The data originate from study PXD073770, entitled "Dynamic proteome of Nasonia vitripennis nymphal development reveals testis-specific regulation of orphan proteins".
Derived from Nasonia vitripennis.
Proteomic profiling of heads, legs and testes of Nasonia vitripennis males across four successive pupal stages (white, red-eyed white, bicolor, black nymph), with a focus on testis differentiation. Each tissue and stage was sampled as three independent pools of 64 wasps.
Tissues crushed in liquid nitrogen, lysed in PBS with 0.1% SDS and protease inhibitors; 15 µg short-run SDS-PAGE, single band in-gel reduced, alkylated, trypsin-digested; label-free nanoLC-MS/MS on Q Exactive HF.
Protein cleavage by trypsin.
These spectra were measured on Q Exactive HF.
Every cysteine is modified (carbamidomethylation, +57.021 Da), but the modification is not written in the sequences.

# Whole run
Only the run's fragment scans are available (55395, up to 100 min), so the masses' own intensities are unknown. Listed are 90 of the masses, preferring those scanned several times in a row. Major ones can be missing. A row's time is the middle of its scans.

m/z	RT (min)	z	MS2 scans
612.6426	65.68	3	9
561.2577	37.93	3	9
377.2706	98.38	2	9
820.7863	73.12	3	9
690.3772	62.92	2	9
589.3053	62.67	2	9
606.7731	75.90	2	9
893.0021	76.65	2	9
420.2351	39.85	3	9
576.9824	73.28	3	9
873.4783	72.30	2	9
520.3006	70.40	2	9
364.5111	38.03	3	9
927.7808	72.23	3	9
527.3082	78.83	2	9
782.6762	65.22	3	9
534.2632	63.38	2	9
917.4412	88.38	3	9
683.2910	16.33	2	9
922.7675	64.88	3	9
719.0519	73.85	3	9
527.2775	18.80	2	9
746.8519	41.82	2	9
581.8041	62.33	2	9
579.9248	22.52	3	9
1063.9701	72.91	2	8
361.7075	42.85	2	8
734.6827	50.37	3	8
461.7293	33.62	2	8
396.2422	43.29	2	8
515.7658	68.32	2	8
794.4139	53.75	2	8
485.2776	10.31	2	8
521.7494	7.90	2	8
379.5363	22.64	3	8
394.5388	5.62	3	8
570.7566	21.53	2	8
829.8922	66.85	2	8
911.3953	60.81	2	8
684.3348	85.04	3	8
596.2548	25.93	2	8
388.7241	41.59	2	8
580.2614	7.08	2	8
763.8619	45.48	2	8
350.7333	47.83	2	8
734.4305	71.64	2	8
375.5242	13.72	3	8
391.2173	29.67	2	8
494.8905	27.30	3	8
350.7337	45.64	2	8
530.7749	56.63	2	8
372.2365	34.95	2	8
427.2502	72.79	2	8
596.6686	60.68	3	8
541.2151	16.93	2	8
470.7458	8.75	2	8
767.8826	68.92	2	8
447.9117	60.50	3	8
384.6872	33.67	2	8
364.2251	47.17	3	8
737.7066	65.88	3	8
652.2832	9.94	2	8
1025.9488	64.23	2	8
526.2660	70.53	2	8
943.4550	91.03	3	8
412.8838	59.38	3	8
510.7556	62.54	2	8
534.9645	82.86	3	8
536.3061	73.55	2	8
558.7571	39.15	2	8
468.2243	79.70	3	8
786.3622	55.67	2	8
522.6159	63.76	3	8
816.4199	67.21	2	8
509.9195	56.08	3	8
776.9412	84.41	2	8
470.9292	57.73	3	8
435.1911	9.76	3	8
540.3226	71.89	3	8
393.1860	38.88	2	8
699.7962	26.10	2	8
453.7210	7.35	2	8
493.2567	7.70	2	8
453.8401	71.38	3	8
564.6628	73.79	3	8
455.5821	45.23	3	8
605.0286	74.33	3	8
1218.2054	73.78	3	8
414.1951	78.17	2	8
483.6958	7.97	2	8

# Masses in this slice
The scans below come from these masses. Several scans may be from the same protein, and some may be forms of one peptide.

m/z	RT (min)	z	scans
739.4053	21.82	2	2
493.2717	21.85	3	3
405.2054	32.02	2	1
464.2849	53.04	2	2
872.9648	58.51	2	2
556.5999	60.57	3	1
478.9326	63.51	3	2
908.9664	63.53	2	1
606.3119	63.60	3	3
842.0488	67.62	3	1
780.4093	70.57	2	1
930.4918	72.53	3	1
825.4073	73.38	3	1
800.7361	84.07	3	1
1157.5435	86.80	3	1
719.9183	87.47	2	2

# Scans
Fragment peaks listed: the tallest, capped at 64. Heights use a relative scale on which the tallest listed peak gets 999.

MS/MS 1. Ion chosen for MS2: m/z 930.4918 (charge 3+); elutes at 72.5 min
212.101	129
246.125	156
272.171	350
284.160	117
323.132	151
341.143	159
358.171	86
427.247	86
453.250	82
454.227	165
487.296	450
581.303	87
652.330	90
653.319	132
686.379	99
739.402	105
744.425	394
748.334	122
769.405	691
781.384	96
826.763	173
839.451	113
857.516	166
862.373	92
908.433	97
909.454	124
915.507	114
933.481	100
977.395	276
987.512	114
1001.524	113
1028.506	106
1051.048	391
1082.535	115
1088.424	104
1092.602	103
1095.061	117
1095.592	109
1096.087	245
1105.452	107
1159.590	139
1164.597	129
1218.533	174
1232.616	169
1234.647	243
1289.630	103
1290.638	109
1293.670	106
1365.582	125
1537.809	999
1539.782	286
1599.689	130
Match: QTQLQAQQGGPIPFSDAYLSGLPSKR picked at isotope +2 (prob. 90%)
From: Large proline-rich protein BAG6 (A0A7M7LRV1)
Assigned peaks: 1537.809 y14; 769.405 y14(2+); 487.296 y4; 744.425 y7; 1051.048 y20-NH3(2+); 1232.616 b12-H2O; 857.516 y8; 454.227 b4-NH3; 341.143 b3-NH3; 653.319 b6-NH3; 212.101 b2-H2O; 909.454 b8-NH3; 1095.061 y21(2+); 1293.670 y12; 781.384 b7-NH3; 652.330 b6-H2O; 581.303 b5-H2O; 358.171 b3; 453.250 b4-H2O

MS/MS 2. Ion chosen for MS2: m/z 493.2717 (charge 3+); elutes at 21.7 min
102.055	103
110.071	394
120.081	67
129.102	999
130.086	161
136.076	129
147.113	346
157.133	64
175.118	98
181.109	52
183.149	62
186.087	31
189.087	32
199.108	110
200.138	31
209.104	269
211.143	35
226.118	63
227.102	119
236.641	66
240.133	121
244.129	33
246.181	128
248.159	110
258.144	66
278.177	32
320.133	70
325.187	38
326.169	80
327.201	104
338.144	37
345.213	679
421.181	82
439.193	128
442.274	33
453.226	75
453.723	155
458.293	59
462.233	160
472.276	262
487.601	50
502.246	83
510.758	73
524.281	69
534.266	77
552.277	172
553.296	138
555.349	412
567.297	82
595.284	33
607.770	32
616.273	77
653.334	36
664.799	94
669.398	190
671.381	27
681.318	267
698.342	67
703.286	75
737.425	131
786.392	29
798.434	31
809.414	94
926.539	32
Match: HAETLEKNPLPTK (prob. 99%)
From: Thymosin beta (100113623, A0A7M7G5R1)
Assigned peaks: 129.102 y1-H2O; 345.213 y3; 555.349 y5; 110.071 imm(H); 147.113 y1; 209.104 b2; 681.318 b6; 472.276 internal TLEK; 669.398 y6; 552.277 b5; 130.086 y1-NH3; 462.233 b8(2+); 453.723 b8-NH3(2+); 439.193 b4; 240.133 internal EK-H2O; 248.159 y2; 199.108 internal PT; 327.201 y3-H2O; 102.055 imm(E); 809.414 b7; 502.246 b9-NH3(2+); 421.181 b4-H2O; 567.297 b10(2+); 534.266 b5-H2O; 453.226 b8-H2O(2+); 510.758 b9(2+); 320.133 b3-H2O; 524.281 a5; 258.144 internal EK; 183.149 internal PL-CO; 458.293 y4; 181.109 a2; 487.601 parent-NH3(3+); 325.187 internal NPL; 338.144 b3; 211.143 internal PL; 278.177 y5(2+); 926.539 y8

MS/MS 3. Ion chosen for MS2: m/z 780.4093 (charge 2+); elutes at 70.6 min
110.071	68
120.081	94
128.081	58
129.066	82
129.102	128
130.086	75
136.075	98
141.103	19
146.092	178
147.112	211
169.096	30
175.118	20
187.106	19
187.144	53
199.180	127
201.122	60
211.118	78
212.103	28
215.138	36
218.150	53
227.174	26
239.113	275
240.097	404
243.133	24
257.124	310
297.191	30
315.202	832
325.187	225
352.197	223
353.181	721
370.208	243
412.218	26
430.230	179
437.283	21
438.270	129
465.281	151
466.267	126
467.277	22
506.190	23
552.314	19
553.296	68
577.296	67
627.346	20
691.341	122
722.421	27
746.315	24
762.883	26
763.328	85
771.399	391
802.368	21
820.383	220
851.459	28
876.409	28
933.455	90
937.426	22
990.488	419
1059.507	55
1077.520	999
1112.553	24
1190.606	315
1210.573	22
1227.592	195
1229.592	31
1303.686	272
Match: QQLISGIENFDPAK (prob. 99%)
From: Thymosin beta (100113623, A0A7M7G5R1)
Assigned peaks: 1077.520 y10; 315.202 y3; 353.181 b3-NH3; 990.488 y9; 240.097 b2-NH3; 771.399 parent-H2O(2+); 1190.606 y11; 257.124 b2; 239.113 b2-H2O; 1303.686 y12; 370.208 b3; 352.197 b3-H2O; 820.383 y7; 147.112 y1; 1227.592 b11-H2O; 430.230 y4; 465.281 b4-H2O; 129.102 y1-H2O; 199.180 internal LI-CO; 466.267 b4-NH3; 691.341 y6; 120.081 imm(F); 130.086 y1-NH3; 553.296 b5-NH3; 577.296 y5; 201.122 y2-NH3; 1059.507 y10-H2O; 218.150 y2; 215.138 internal IE-CO; 297.191 y3-H2O; 169.096 internal PA; 851.459 b8-H2O; 722.421 b7-H2O; 227.174 internal LI; 412.218 y4-H2O; 243.133 internal IE; 506.190 internal ENFD; 802.368 y7-H2O; 627.346 b6; 141.103 internal PA-CO; 552.314 b5-H2O

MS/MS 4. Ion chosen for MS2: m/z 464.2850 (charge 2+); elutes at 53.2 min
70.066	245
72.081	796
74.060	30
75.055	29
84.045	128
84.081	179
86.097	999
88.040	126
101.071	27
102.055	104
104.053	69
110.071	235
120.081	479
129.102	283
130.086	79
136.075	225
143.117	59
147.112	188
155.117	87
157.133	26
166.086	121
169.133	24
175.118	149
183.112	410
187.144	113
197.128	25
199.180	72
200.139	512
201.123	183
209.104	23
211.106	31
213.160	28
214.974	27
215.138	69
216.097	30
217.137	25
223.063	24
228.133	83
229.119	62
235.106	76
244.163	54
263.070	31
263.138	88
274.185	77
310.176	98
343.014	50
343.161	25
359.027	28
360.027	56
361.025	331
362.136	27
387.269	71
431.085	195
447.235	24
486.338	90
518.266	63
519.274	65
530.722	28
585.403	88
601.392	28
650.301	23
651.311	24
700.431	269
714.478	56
Match: NIDVVIVR (prob. 99%)
From: Isopropylmalate dehydrogenase-like domain-containing protein (100115918, A0A7M7G1W7)
Assigned peaks: 86.097 imm(L/I); 72.081 imm(V); 200.139 a2; 700.431 y6; 175.118 y1; 88.040 imm(D); 486.338 y4; 585.403 y5; 228.133 b2; 274.185 y2; 387.269 y3; 211.106 b2-NH3; 343.161 b3

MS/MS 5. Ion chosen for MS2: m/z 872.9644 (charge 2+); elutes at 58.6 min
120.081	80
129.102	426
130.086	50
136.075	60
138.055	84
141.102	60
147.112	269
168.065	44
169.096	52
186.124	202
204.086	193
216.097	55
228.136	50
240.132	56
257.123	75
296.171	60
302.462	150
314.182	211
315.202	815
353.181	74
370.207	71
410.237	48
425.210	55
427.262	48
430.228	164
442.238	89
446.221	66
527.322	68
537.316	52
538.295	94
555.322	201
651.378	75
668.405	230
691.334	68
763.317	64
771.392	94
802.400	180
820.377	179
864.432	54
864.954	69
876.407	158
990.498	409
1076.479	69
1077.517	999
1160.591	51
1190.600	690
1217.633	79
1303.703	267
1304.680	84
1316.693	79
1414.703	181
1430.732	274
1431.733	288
Compared with scan 3, the neutral mass is about 185.11 Da heavier. Recurring here: that scan's y3, y4, y6, y7, y9, y10, y11 and y12. Moved by the same mass: scan 3's b2 to 442.238 (b4 here), b3 to 555.322 (b5 here).
Match: GKQQLISGIENFDPAK (prob. 99%)
From: Thymosin beta (100113623, A0A7M7G5R1)
Assigned peaks: 1077.517 y10; 315.202 y3; 1190.600 y11; 129.102 y1-H2O; 990.498 y9; 1431.733 y13; 1430.732 b13; 147.112 y1; 1303.703 y12; 668.405 b6; 314.182 b3; 186.124 b2; 555.322 b5; 1414.703 y13-NH3; 820.377 y7; 430.228 y4; 771.392 y14-H2O(2+); 538.295 b5-NH3; 442.238 b4; 120.081 imm(F); 257.123 internal QQ; 651.378 b6-NH3; 370.207 internal QQL; 691.334 y6; 296.171 b3-H2O; 425.210 b4-NH3; 537.316 b5-H2O; 169.096 b2-NH3; 130.086 y1-NH3

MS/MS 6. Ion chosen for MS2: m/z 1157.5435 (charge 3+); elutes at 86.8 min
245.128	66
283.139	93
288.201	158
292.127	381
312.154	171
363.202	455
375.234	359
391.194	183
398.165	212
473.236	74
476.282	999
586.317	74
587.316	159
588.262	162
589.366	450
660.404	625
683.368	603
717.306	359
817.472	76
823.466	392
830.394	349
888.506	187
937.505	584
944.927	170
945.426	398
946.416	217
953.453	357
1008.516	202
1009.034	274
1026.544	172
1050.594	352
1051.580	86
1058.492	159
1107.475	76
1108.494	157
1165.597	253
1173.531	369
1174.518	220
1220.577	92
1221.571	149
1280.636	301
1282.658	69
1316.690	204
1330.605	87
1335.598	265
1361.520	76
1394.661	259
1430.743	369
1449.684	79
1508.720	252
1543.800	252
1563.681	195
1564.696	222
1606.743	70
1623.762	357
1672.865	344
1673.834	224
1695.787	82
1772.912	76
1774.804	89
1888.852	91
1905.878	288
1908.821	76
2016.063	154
Match: YAGVPVDFEEIDIDPNADNNDDLNYAITSIR picked at isotope +2 (prob. 99%)
From: Isopropylmalate dehydrogenase-like domain-containing protein (100115918, A0A7M7G1W7)
Assigned peaks: 476.282 y4; 660.404 y6; 937.505 y8; 363.202 a4; 589.366 y5; 945.426 y17-NH3(2+) isotope; 823.466 y7; 292.127 b3; 375.234 y3; 717.306 internal PVDFEE; 953.453 y17(2+); 1623.762 y14; 1050.594 y9; 1280.636 y11; 1905.878 y17; 1335.598 b12; 1394.661 y12; 1165.597 y10; 1508.720 y13; 398.165 internal DPNA; 391.194 b4; 312.154 internal PVD; 944.927 y17-NH3(2+); 588.262 internal PVDFE; 1058.492 y19-H2O(2+); 587.316 b6; 288.201 y2; 1221.571 b11 isotope; 283.139 internal PNA; 1220.577 b11; 1888.852 y17-NH3; 1774.804 b16; 1107.475 b10; 1606.743 y14-NH3

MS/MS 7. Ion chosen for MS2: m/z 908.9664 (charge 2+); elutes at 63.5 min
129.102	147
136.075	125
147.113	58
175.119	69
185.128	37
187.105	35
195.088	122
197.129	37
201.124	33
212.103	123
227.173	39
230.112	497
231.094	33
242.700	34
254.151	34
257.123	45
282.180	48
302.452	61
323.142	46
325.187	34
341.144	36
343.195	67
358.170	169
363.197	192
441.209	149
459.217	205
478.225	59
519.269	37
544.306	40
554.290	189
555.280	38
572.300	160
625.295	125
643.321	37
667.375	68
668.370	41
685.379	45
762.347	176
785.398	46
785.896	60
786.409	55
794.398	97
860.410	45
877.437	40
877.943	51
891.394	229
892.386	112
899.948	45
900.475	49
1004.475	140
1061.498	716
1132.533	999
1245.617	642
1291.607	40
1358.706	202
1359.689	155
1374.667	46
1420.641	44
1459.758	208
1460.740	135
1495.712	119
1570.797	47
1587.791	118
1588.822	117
Match: TQQTLIAGIEHFDTSR (prob. 99%)
From: Thymosin beta (100113623, A0A7M7G5R1)
Assigned peaks: 1132.533 y10; 1061.498 y9; 1245.617 y11; 230.112 b2; 891.394 y7; 1459.758 y13; 459.217 b4; 1358.706 y12; 363.197 y3; 554.290 b5-H2O; 762.347 y6; 358.170 b3; 572.300 b5; 441.209 b4-H2O; 1004.475 y8; 625.295 y5; 212.103 b2-H2O; 1587.791 y14; 794.398 y14(2+); 175.119 y1; 667.375 b6-H2O; 343.195 internal QTL; 785.896 y14-NH3(2+); 478.225 y4; 1570.797 y14-NH3; 785.398 y14-H2O(2+); 257.123 internal QQ; 899.948 parent-H2O(2+); 685.379 b6; 668.370 b6-NH3; 544.306 a5; 227.173 internal LI; 555.280 b5-NH3; 185.128 internal IA; 341.144 b3-NH3; 325.187 internal QTL-H2O

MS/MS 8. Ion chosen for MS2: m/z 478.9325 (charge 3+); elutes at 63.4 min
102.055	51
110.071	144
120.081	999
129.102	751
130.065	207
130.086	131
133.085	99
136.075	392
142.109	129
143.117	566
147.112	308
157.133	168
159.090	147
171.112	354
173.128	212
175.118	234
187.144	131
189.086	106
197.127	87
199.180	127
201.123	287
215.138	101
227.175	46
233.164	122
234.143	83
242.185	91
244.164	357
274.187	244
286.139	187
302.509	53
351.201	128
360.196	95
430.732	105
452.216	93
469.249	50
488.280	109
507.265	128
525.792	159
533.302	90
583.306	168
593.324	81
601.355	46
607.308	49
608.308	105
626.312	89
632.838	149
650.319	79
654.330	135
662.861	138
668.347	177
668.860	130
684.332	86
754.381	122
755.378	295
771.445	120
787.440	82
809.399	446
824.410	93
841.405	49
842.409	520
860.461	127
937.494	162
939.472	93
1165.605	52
Match: VAVDLKSELEGFK (prob. 99%)
From: Thymosin beta (100113623, A0A7M7G5R1)
Assigned peaks: 120.081 imm(F); 129.102 y1-H2O; 143.117 a2; 809.399 y7; 171.112 b2; 147.112 y1; 286.139 internal AVD; 583.306 y10(2+); 937.494 y8; 525.792 y9(2+); 632.838 y11(2+); 130.086 y1-NH3; 351.201 y3; 242.185 a3; 593.324 y5; 1165.605 y10; 102.055 imm(E); 469.249 y8(2+)

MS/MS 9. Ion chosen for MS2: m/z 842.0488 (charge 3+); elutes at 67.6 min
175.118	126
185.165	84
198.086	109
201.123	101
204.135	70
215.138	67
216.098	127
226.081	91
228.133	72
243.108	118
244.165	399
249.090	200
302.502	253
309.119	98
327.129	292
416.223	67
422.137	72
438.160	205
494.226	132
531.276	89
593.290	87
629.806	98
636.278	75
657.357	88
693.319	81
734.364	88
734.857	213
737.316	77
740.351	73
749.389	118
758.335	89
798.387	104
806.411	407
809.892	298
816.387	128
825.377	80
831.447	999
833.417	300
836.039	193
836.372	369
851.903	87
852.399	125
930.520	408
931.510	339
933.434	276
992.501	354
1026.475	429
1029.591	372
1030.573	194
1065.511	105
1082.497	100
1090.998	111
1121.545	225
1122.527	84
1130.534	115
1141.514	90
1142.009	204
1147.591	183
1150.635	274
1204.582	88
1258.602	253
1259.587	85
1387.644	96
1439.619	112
Match: QNTEGEYAMLEHESVGGVVESMK (prob. 99%)
From: Isopropylmalate dehydrogenase-like domain-containing protein (100115918, A0A7M7G1W7)
Assigned peaks: 1026.475 y19(2+); 806.411 y8; 836.372 parent-NH3(3+); 992.501 y10; 327.129 b3-NH3; 933.434 y17(2+); 1258.602 y12; 1121.545 y11; 1142.009 y21(2+) isotope; 836.039 parent-H2O(3+); 494.226 y4; 816.387 y15(2+); 852.399 y16(2+) isotope; 243.108 b2; 749.389 y7; 1090.998 y20(2+); 629.806 y12(2+); 1387.644 y13; 226.081 b2-NH3; 1141.514 y21(2+); 593.290 y5; 851.903 y16(2+)

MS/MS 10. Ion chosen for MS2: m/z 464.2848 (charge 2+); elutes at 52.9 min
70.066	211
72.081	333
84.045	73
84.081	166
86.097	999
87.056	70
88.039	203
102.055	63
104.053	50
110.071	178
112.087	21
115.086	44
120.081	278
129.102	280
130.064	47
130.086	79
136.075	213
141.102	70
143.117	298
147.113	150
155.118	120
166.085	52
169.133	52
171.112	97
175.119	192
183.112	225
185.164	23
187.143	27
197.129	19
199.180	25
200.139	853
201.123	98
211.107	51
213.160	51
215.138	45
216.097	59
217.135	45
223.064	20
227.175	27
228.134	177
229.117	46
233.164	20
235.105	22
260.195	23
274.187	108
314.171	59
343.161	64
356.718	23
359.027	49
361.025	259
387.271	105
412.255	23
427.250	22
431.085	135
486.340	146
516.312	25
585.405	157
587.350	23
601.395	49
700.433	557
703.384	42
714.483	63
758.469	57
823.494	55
The same precursor as scan 4 and at about the same time. Shared peaks include scan 4's b2, b3, y1, y2, y3, y4, y5 and y6.
Match: NIDVVIVR (prob. 99%)
From: Isopropylmalate dehydrogenase-like domain-containing protein (100115918, A0A7M7G1W7)
Assigned peaks: 86.097 imm(L/I); 200.139 a2; 700.433 y6; 72.081 imm(V); 88.039 imm(D); 175.119 y1; 228.134 b2; 585.405 y5; 486.340 y4; 274.187 y2; 387.271 y3; 201.123 internal ID-CO; 87.056 a1; 343.161 b3; 314.171 internal DVV; 211.107 b2-NH3; 213.160 internal VI; 229.117 internal ID; 185.164 internal VI-CO; 112.087 imm(R-NH3)

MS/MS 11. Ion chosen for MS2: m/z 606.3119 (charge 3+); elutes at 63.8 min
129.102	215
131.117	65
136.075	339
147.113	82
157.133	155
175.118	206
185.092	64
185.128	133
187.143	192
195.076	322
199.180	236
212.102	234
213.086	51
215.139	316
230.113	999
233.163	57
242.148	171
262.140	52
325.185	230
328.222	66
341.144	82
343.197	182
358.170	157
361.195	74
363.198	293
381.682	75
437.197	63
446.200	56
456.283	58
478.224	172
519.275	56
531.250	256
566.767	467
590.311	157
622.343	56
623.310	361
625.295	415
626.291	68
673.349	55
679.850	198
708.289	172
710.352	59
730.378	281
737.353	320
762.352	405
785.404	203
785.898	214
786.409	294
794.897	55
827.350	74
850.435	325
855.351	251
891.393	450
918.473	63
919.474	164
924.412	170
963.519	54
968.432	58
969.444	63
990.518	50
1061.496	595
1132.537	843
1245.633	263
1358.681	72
Same neutral mass as scan 7, at another charge and at about the same time. Shared peaks include scan 7's y3, y4, y5, y6, y7, y9, y10 and y11.
Match: TQQTLIAGIEHFDTSR (prob. 99%)
From: Thymosin beta (100113623, A0A7M7G5R1)
Assigned peaks: 230.113 b2; 1132.537 y10; 1061.496 y9; 566.767 y10(2+); 891.393 y7; 625.295 y5; 762.352 y6; 623.310 y11(2+); 215.139 internal TL; 363.198 y3; 730.378 y13(2+); 1245.633 y11; 531.250 y9(2+); 212.102 b2-H2O; 325.185 internal QTL-H2O; 785.898 y14-NH3(2+); 175.118 y1; 785.404 y14-H2O(2+); 679.850 y12(2+); 187.143 internal TL-CO; 343.197 internal QTL; 478.224 y4; 242.148 internal IAG; 358.170 b3; 157.133 internal IA-CO; 185.128 internal IA; 341.144 b3-NH3; 381.682 y6(2+); 328.222 internal TLI; 437.197 y7-H2O(2+); 456.283 internal QTLI; 446.200 y7(2+); 213.086 b2-NH3
Likely co-fragmented peptide: GHQGPCAFLIM[+15.9949]ASGLDK/3 at m/z 606.62, with 147.113 y1; 262.140 y2; 519.275 y5; 590.311 y6; 708.289 b7; 850.435 y8; 855.351 b8; 963.519 y9; 968.432 b9

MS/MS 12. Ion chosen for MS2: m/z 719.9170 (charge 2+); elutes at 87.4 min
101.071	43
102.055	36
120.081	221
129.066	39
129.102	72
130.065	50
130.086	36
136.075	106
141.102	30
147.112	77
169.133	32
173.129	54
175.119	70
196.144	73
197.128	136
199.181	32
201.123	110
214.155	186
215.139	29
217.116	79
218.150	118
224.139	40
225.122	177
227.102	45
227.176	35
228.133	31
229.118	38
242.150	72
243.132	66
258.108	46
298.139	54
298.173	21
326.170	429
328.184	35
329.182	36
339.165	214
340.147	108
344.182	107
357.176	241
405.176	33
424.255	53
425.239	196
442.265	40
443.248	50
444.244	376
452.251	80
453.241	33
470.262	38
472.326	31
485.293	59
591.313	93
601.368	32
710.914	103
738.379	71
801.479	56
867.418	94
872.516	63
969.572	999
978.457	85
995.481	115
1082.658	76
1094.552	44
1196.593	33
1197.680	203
Match: QIDIPATVEALLR (prob. 99%)
From: Large proline-rich protein BAG6 (A0A7M7LRV1)
Assigned peaks: 969.572 y9; 326.170 internal DIP; 357.176 b3; 339.165 b3-H2O; 1197.680 y11; 214.155 a2; 225.122 b2-NH3; 201.123 internal TV; 340.147 b3-NH3; 710.914 parent-H2O(2+); 452.251 b4-H2O; 1082.658 y10; 242.150 b2; 175.119 y1; 872.516 y8; 485.293 y9(2+); 801.479 y7; 173.129 internal TV-CO; 101.071 a1; 442.265 a4; 224.139 b2-H2O; 229.118 internal ID; 470.262 b4; 102.055 imm(E); 329.182 a3; 227.176 internal LL; 453.241 b4-NH3; 199.181 internal LL-CO; 601.368 y5; 472.326 y4

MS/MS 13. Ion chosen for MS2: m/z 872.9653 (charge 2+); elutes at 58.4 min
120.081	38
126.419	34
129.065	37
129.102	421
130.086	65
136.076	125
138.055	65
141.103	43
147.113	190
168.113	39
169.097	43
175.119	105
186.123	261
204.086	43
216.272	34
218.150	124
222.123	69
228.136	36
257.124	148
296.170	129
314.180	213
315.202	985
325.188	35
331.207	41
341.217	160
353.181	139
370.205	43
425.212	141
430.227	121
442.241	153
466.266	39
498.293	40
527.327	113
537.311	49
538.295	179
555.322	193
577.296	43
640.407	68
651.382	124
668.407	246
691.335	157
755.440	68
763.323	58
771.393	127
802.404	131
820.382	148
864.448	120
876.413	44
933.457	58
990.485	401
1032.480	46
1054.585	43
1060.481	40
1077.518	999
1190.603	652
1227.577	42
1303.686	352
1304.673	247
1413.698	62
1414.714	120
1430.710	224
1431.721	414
Same precursor as scan 5 and at about the same time. Recurring here: scan 5's y3, y4, y6, y7, y9, y10, y11 and y12.
Match: GKQQLISGIENFDPAK (prob. 99%)
From: Thymosin beta (100113623, A0A7M7G5R1)
Assigned peaks: 1077.518 y10; 315.202 y3; 1190.603 y11; 129.102 y1-H2O; 990.485 y9; 1303.686 y12; 186.123 b2; 668.407 b6; 1430.710 b13; 314.180 b3; 555.322 b5; 147.113 y1; 538.295 b5-NH3; 691.335 y6; 442.241 b4; 820.382 y7; 257.124 internal QQ; 425.212 b4-NH3; 296.170 b3-H2O; 771.393 y14-H2O(2+); 218.150 y2; 651.382 b6-NH3; 430.227 y4; 1414.714 y13-NH3; 864.448 parent-NH3(2+); 527.327 a5; 755.440 b7; 640.407 a6; 130.086 y1-NH3; 1413.698 b13-NH3; 933.457 y8; 537.311 b5-H2O; 169.097 b2-NH3; 577.296 y5; 1054.585 b10; 370.205 internal QQL; 1060.481 y10-NH3; 168.113 b2-H2O; 120.081 imm(F)

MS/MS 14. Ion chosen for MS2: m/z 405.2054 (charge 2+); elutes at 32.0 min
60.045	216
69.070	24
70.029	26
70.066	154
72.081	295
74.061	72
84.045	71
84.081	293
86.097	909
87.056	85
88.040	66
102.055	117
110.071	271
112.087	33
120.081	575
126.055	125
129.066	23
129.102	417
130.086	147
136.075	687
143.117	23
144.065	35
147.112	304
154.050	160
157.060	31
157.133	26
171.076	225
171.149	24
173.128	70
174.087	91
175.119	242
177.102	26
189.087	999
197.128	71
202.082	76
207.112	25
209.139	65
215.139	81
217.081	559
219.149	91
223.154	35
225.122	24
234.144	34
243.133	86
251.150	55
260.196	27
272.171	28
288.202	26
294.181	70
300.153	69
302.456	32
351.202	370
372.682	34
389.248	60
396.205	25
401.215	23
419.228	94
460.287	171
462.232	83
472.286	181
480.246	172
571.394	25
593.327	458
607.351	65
Compared with scan 8, this peptide measures about 625.38 Da lighter. Shared peaks include scan 8's y1, y3 and y5.
Match: SELEGFK (prob. 99%)
From: Thymosin beta (100113623, A0A7M7G5R1)
Assigned peaks: 189.087 a2; 86.097 imm(L/I); 120.081 imm(F); 217.081 b2; 593.327 y5; 129.102 y1-H2O; 351.202 y3; 147.112 y1; 84.081 imm(K-NH3); 60.045 a1; 480.246 y4; 130.086 y1-NH3; 102.055 imm(E); 243.133 internal EL; 462.232 y4-H2O; 215.139 internal EL-CO; 84.045 imm(E-H2O); 294.181 y2; 300.153 internal LEG; 225.122 internal EL-H2O

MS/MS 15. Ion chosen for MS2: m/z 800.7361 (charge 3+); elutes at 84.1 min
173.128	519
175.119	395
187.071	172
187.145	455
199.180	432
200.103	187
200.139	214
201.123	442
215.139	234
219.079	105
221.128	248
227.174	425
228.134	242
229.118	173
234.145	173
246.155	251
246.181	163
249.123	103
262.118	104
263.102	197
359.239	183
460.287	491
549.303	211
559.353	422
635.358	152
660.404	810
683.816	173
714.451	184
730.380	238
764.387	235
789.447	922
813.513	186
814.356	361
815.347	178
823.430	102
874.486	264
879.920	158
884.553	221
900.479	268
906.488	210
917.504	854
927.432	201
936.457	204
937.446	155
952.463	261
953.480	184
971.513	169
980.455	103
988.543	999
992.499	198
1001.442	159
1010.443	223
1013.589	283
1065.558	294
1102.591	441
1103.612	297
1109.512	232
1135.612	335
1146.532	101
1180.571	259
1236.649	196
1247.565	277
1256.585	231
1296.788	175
Match: LLFNNDFDNATFAQETVTLAR (prob. 99%)
From: Large proline-rich protein BAG6 (A0A7M7LRV1)
Assigned peaks: 988.543 y9; 789.447 y7; 917.504 y8; 660.404 y6; 173.128 internal TV-CO; 460.287 y4; 187.145 internal TL-CO; 201.123 internal TV; 199.180 a2; 227.174 b2; 559.353 y5; 175.119 y1; 1135.612 y10; 1247.565 b11-H2O; 900.479 y8-NH3; 246.155 y2; 221.128 internal TF-CO; 215.139 internal TL; 263.102 internal DF; 1236.649 y11; 200.103 internal AQ; 359.239 y3; 971.513 y9-NH3; 262.118 internal FN; 249.123 internal TF; 1146.532 b10-H2O

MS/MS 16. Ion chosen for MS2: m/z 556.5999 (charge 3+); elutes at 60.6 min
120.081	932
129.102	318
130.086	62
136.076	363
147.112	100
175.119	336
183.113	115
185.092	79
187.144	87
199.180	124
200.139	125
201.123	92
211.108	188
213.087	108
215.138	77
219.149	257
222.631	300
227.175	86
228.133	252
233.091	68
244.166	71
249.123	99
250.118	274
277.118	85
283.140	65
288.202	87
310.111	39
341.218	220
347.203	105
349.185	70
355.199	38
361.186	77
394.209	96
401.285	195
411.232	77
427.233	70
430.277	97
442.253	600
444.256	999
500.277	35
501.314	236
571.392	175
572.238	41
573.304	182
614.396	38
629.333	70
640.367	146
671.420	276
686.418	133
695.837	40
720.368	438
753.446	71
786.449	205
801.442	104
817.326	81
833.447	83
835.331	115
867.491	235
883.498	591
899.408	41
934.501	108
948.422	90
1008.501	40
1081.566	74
Match: NYGDHFTIFEPATR (prob. 99%)
From: Isopropylmalate dehydrogenase-like domain-containing protein (100115918, A0A7M7G1W7)
Assigned peaks: 444.256 y4; 120.081 imm(F); 720.368 y6; 136.076 imm(Y); 175.119 y1; 222.631 y4(2+); 250.118 a2; 573.304 y5; 835.331 b7; 934.501 y8; 347.203 y3; 249.123 internal FT; 948.422 b8; 187.144 internal TI-CO; 277.118 internal FE; 833.447 y7; 817.326 b7-H2O; 215.138 internal TI; 1081.566 y9; 427.233 y4-NH3; 695.837 y12(2+)
Likely co-fragmented peptide: LNPDGLAALAR/2 at m/z 555.82, with 228.133 b2; 430.277 y4; 501.314 y5; 614.396 y6; 671.420 y7; 786.449 y8; 883.498 y9

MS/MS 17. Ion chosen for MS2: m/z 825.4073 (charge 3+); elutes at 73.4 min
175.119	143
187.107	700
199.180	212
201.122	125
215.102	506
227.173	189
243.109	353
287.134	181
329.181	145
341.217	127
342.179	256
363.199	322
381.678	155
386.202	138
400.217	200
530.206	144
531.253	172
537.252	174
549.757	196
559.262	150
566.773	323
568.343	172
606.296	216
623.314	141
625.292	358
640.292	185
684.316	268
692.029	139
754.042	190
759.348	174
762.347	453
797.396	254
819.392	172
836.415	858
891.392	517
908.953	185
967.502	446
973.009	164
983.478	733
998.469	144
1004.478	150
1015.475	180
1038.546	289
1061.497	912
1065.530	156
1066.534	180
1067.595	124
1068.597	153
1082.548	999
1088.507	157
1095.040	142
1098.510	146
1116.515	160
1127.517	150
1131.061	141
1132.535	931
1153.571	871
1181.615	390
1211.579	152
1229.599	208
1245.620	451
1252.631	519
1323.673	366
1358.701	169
Compared with scan 7, the neutral mass is about 657.28 Da heavier. Shared peaks include that scan's y5, y6, y7, y8, y9, y10, y11 and y12. Shifted by that mass: that scan's b3 to 1015.475 (b9 here), b4 to 1116.515 (b10 here), b5 to 1229.599 (b11 here).
Match: DVADEKTQQTLIAGIEHFDTSR (prob. 99%)
From: Thymosin beta (100113623, A0A7M7G5R1)
Assigned peaks: 1132.535 y10; 1061.497 y9; 187.107 a2; 891.392 y7; 215.102 b2; 762.347 y6; 1245.620 y11; 625.292 y5; 566.773 y10(2+); 363.199 y3; 606.296 b11-H2O(2+); 199.180 internal LI-CO; 1229.599 b11; 549.757 b10-H2O(2+); 754.042 y20(3+); 227.173 internal LI; 640.292 b6-H2O; 908.953 y16(2+); 1015.475 b9; 759.348 b7; 531.253 y9(2+); 1358.701 y12; 973.009 y17(2+); 1116.515 b10; 381.678 y6(2+); 1211.579 b11-H2O; 1004.478 y8; 1098.510 b10-H2O; 530.206 b5; 175.119 y1; 1095.040 y19(2+); 623.314 y11(2+)

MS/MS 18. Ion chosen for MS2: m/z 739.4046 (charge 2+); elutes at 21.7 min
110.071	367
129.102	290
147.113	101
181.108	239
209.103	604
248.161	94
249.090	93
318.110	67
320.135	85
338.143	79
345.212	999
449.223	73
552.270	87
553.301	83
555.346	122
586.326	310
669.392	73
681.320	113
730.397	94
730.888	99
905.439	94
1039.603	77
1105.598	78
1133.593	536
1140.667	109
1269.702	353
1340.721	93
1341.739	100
Same neutral mass as scan 2, at another charge and at about the same time. Shared peaks include that scan's b3, b5, b6, y1, y2, y3, y5 and y6.
Match: HAETLEKNPLPTK (prob. 99%)
From: Thymosin beta (100113623, A0A7M7G5R1)
Assigned peaks: 345.212 y3; 209.103 b2; 1133.593 b10; 110.071 imm(H); 1269.702 y11; 129.102 y1-H2O; 181.108 a2; 555.346 y5; 681.320 b6; 1140.667 y10; 147.113 y1; 730.888 parent-NH3(2+); 905.439 b8-H2O; 730.397 parent-H2O(2+); 248.161 y2; 1340.721 y12; 552.270 b5; 320.135 b3-H2O; 338.143 b3; 1105.598 a10; 1039.603 y9; 669.392 y6

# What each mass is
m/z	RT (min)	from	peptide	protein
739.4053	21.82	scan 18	HAETLEKNPLPTK	Thymosin beta (A0A7M7G5R1)
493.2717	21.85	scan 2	HAETLEKNPLPTK	Thymosin beta (A0A7M7G5R1)
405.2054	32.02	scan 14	SELEGFK	Thymosin beta (A0A7M7G5R1)
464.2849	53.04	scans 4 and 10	NIDVVIVR	Isopropylmalate dehydrogenase-like domain-containing protein (A0A7M7G1W7)
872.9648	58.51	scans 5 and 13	GKQQLISGIENFDPAK	Thymosin beta (A0A7M7G5R1)
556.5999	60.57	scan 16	NYGDHFTIFEPATR	Isopropylmalate dehydrogenase-like domain-containing protein (A0A7M7G1W7)
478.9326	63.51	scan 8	VAVDLKSELEGFK	Thymosin beta (A0A7M7G5R1)
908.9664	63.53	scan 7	TQQTLIAGIEHFDTSR	Thymosin beta (A0A7M7G5R1)
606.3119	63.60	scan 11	TQQTLIAGIEHFDTSR	Thymosin beta (A0A7M7G5R1)
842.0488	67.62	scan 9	QNTEGEYAMLEHESVGGVVESMK	Isopropylmalate dehydrogenase-like domain-containing protein (A0A7M7G1W7)
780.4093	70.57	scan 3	QQLISGIENFDPAK	Thymosin beta (A0A7M7G5R1)
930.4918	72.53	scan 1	QTQLQAQQGGPIPFSDAYLSGLPSKR picked at isotope +2	Large proline-rich protein BAG6 (A0A7M7LRV1)
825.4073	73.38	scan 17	DVADEKTQQTLIAGIEHFDTSR	Thymosin beta (A0A7M7G5R1)
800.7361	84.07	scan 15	LLFNNDFDNATFAQETVTLAR	Large proline-rich protein BAG6 (A0A7M7LRV1)
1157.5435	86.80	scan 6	YAGVPVDFEEIDIDPNADNNDDLNYAITSIR picked at isotope +2	Isopropylmalate dehydrogenase-like domain-containing protein (A0A7M7G1W7)
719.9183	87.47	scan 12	QIDIPATVEALLR	Large proline-rich protein BAG6 (A0A7M7LRV1)

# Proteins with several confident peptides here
- Scans 1, 12 and 15: 3 peptides of Large proline-rich protein BAG6 (A0A7M7LRV1). These scans cover residues 853-865, 874-894 and 1085-1110 of its 1221 residues.
- Scans 2, 3, 5, 7, 8, 11, 13, 14, 17 and 18: 7 peptides of Thymosin beta (100113623, A0A7M7G5R1). These scans cover residues 15-27, 47-68, 91-106 and 109-121 of its 131 residues.
- Scans 4, 6, 9, 10 and 16: 4 peptides of Isopropylmalate dehydrogenase-like domain-containing protein (100115918, A0A7M7G1W7). These scans cover residues 78-108, 159-189 and 297-310 of its 386 residues.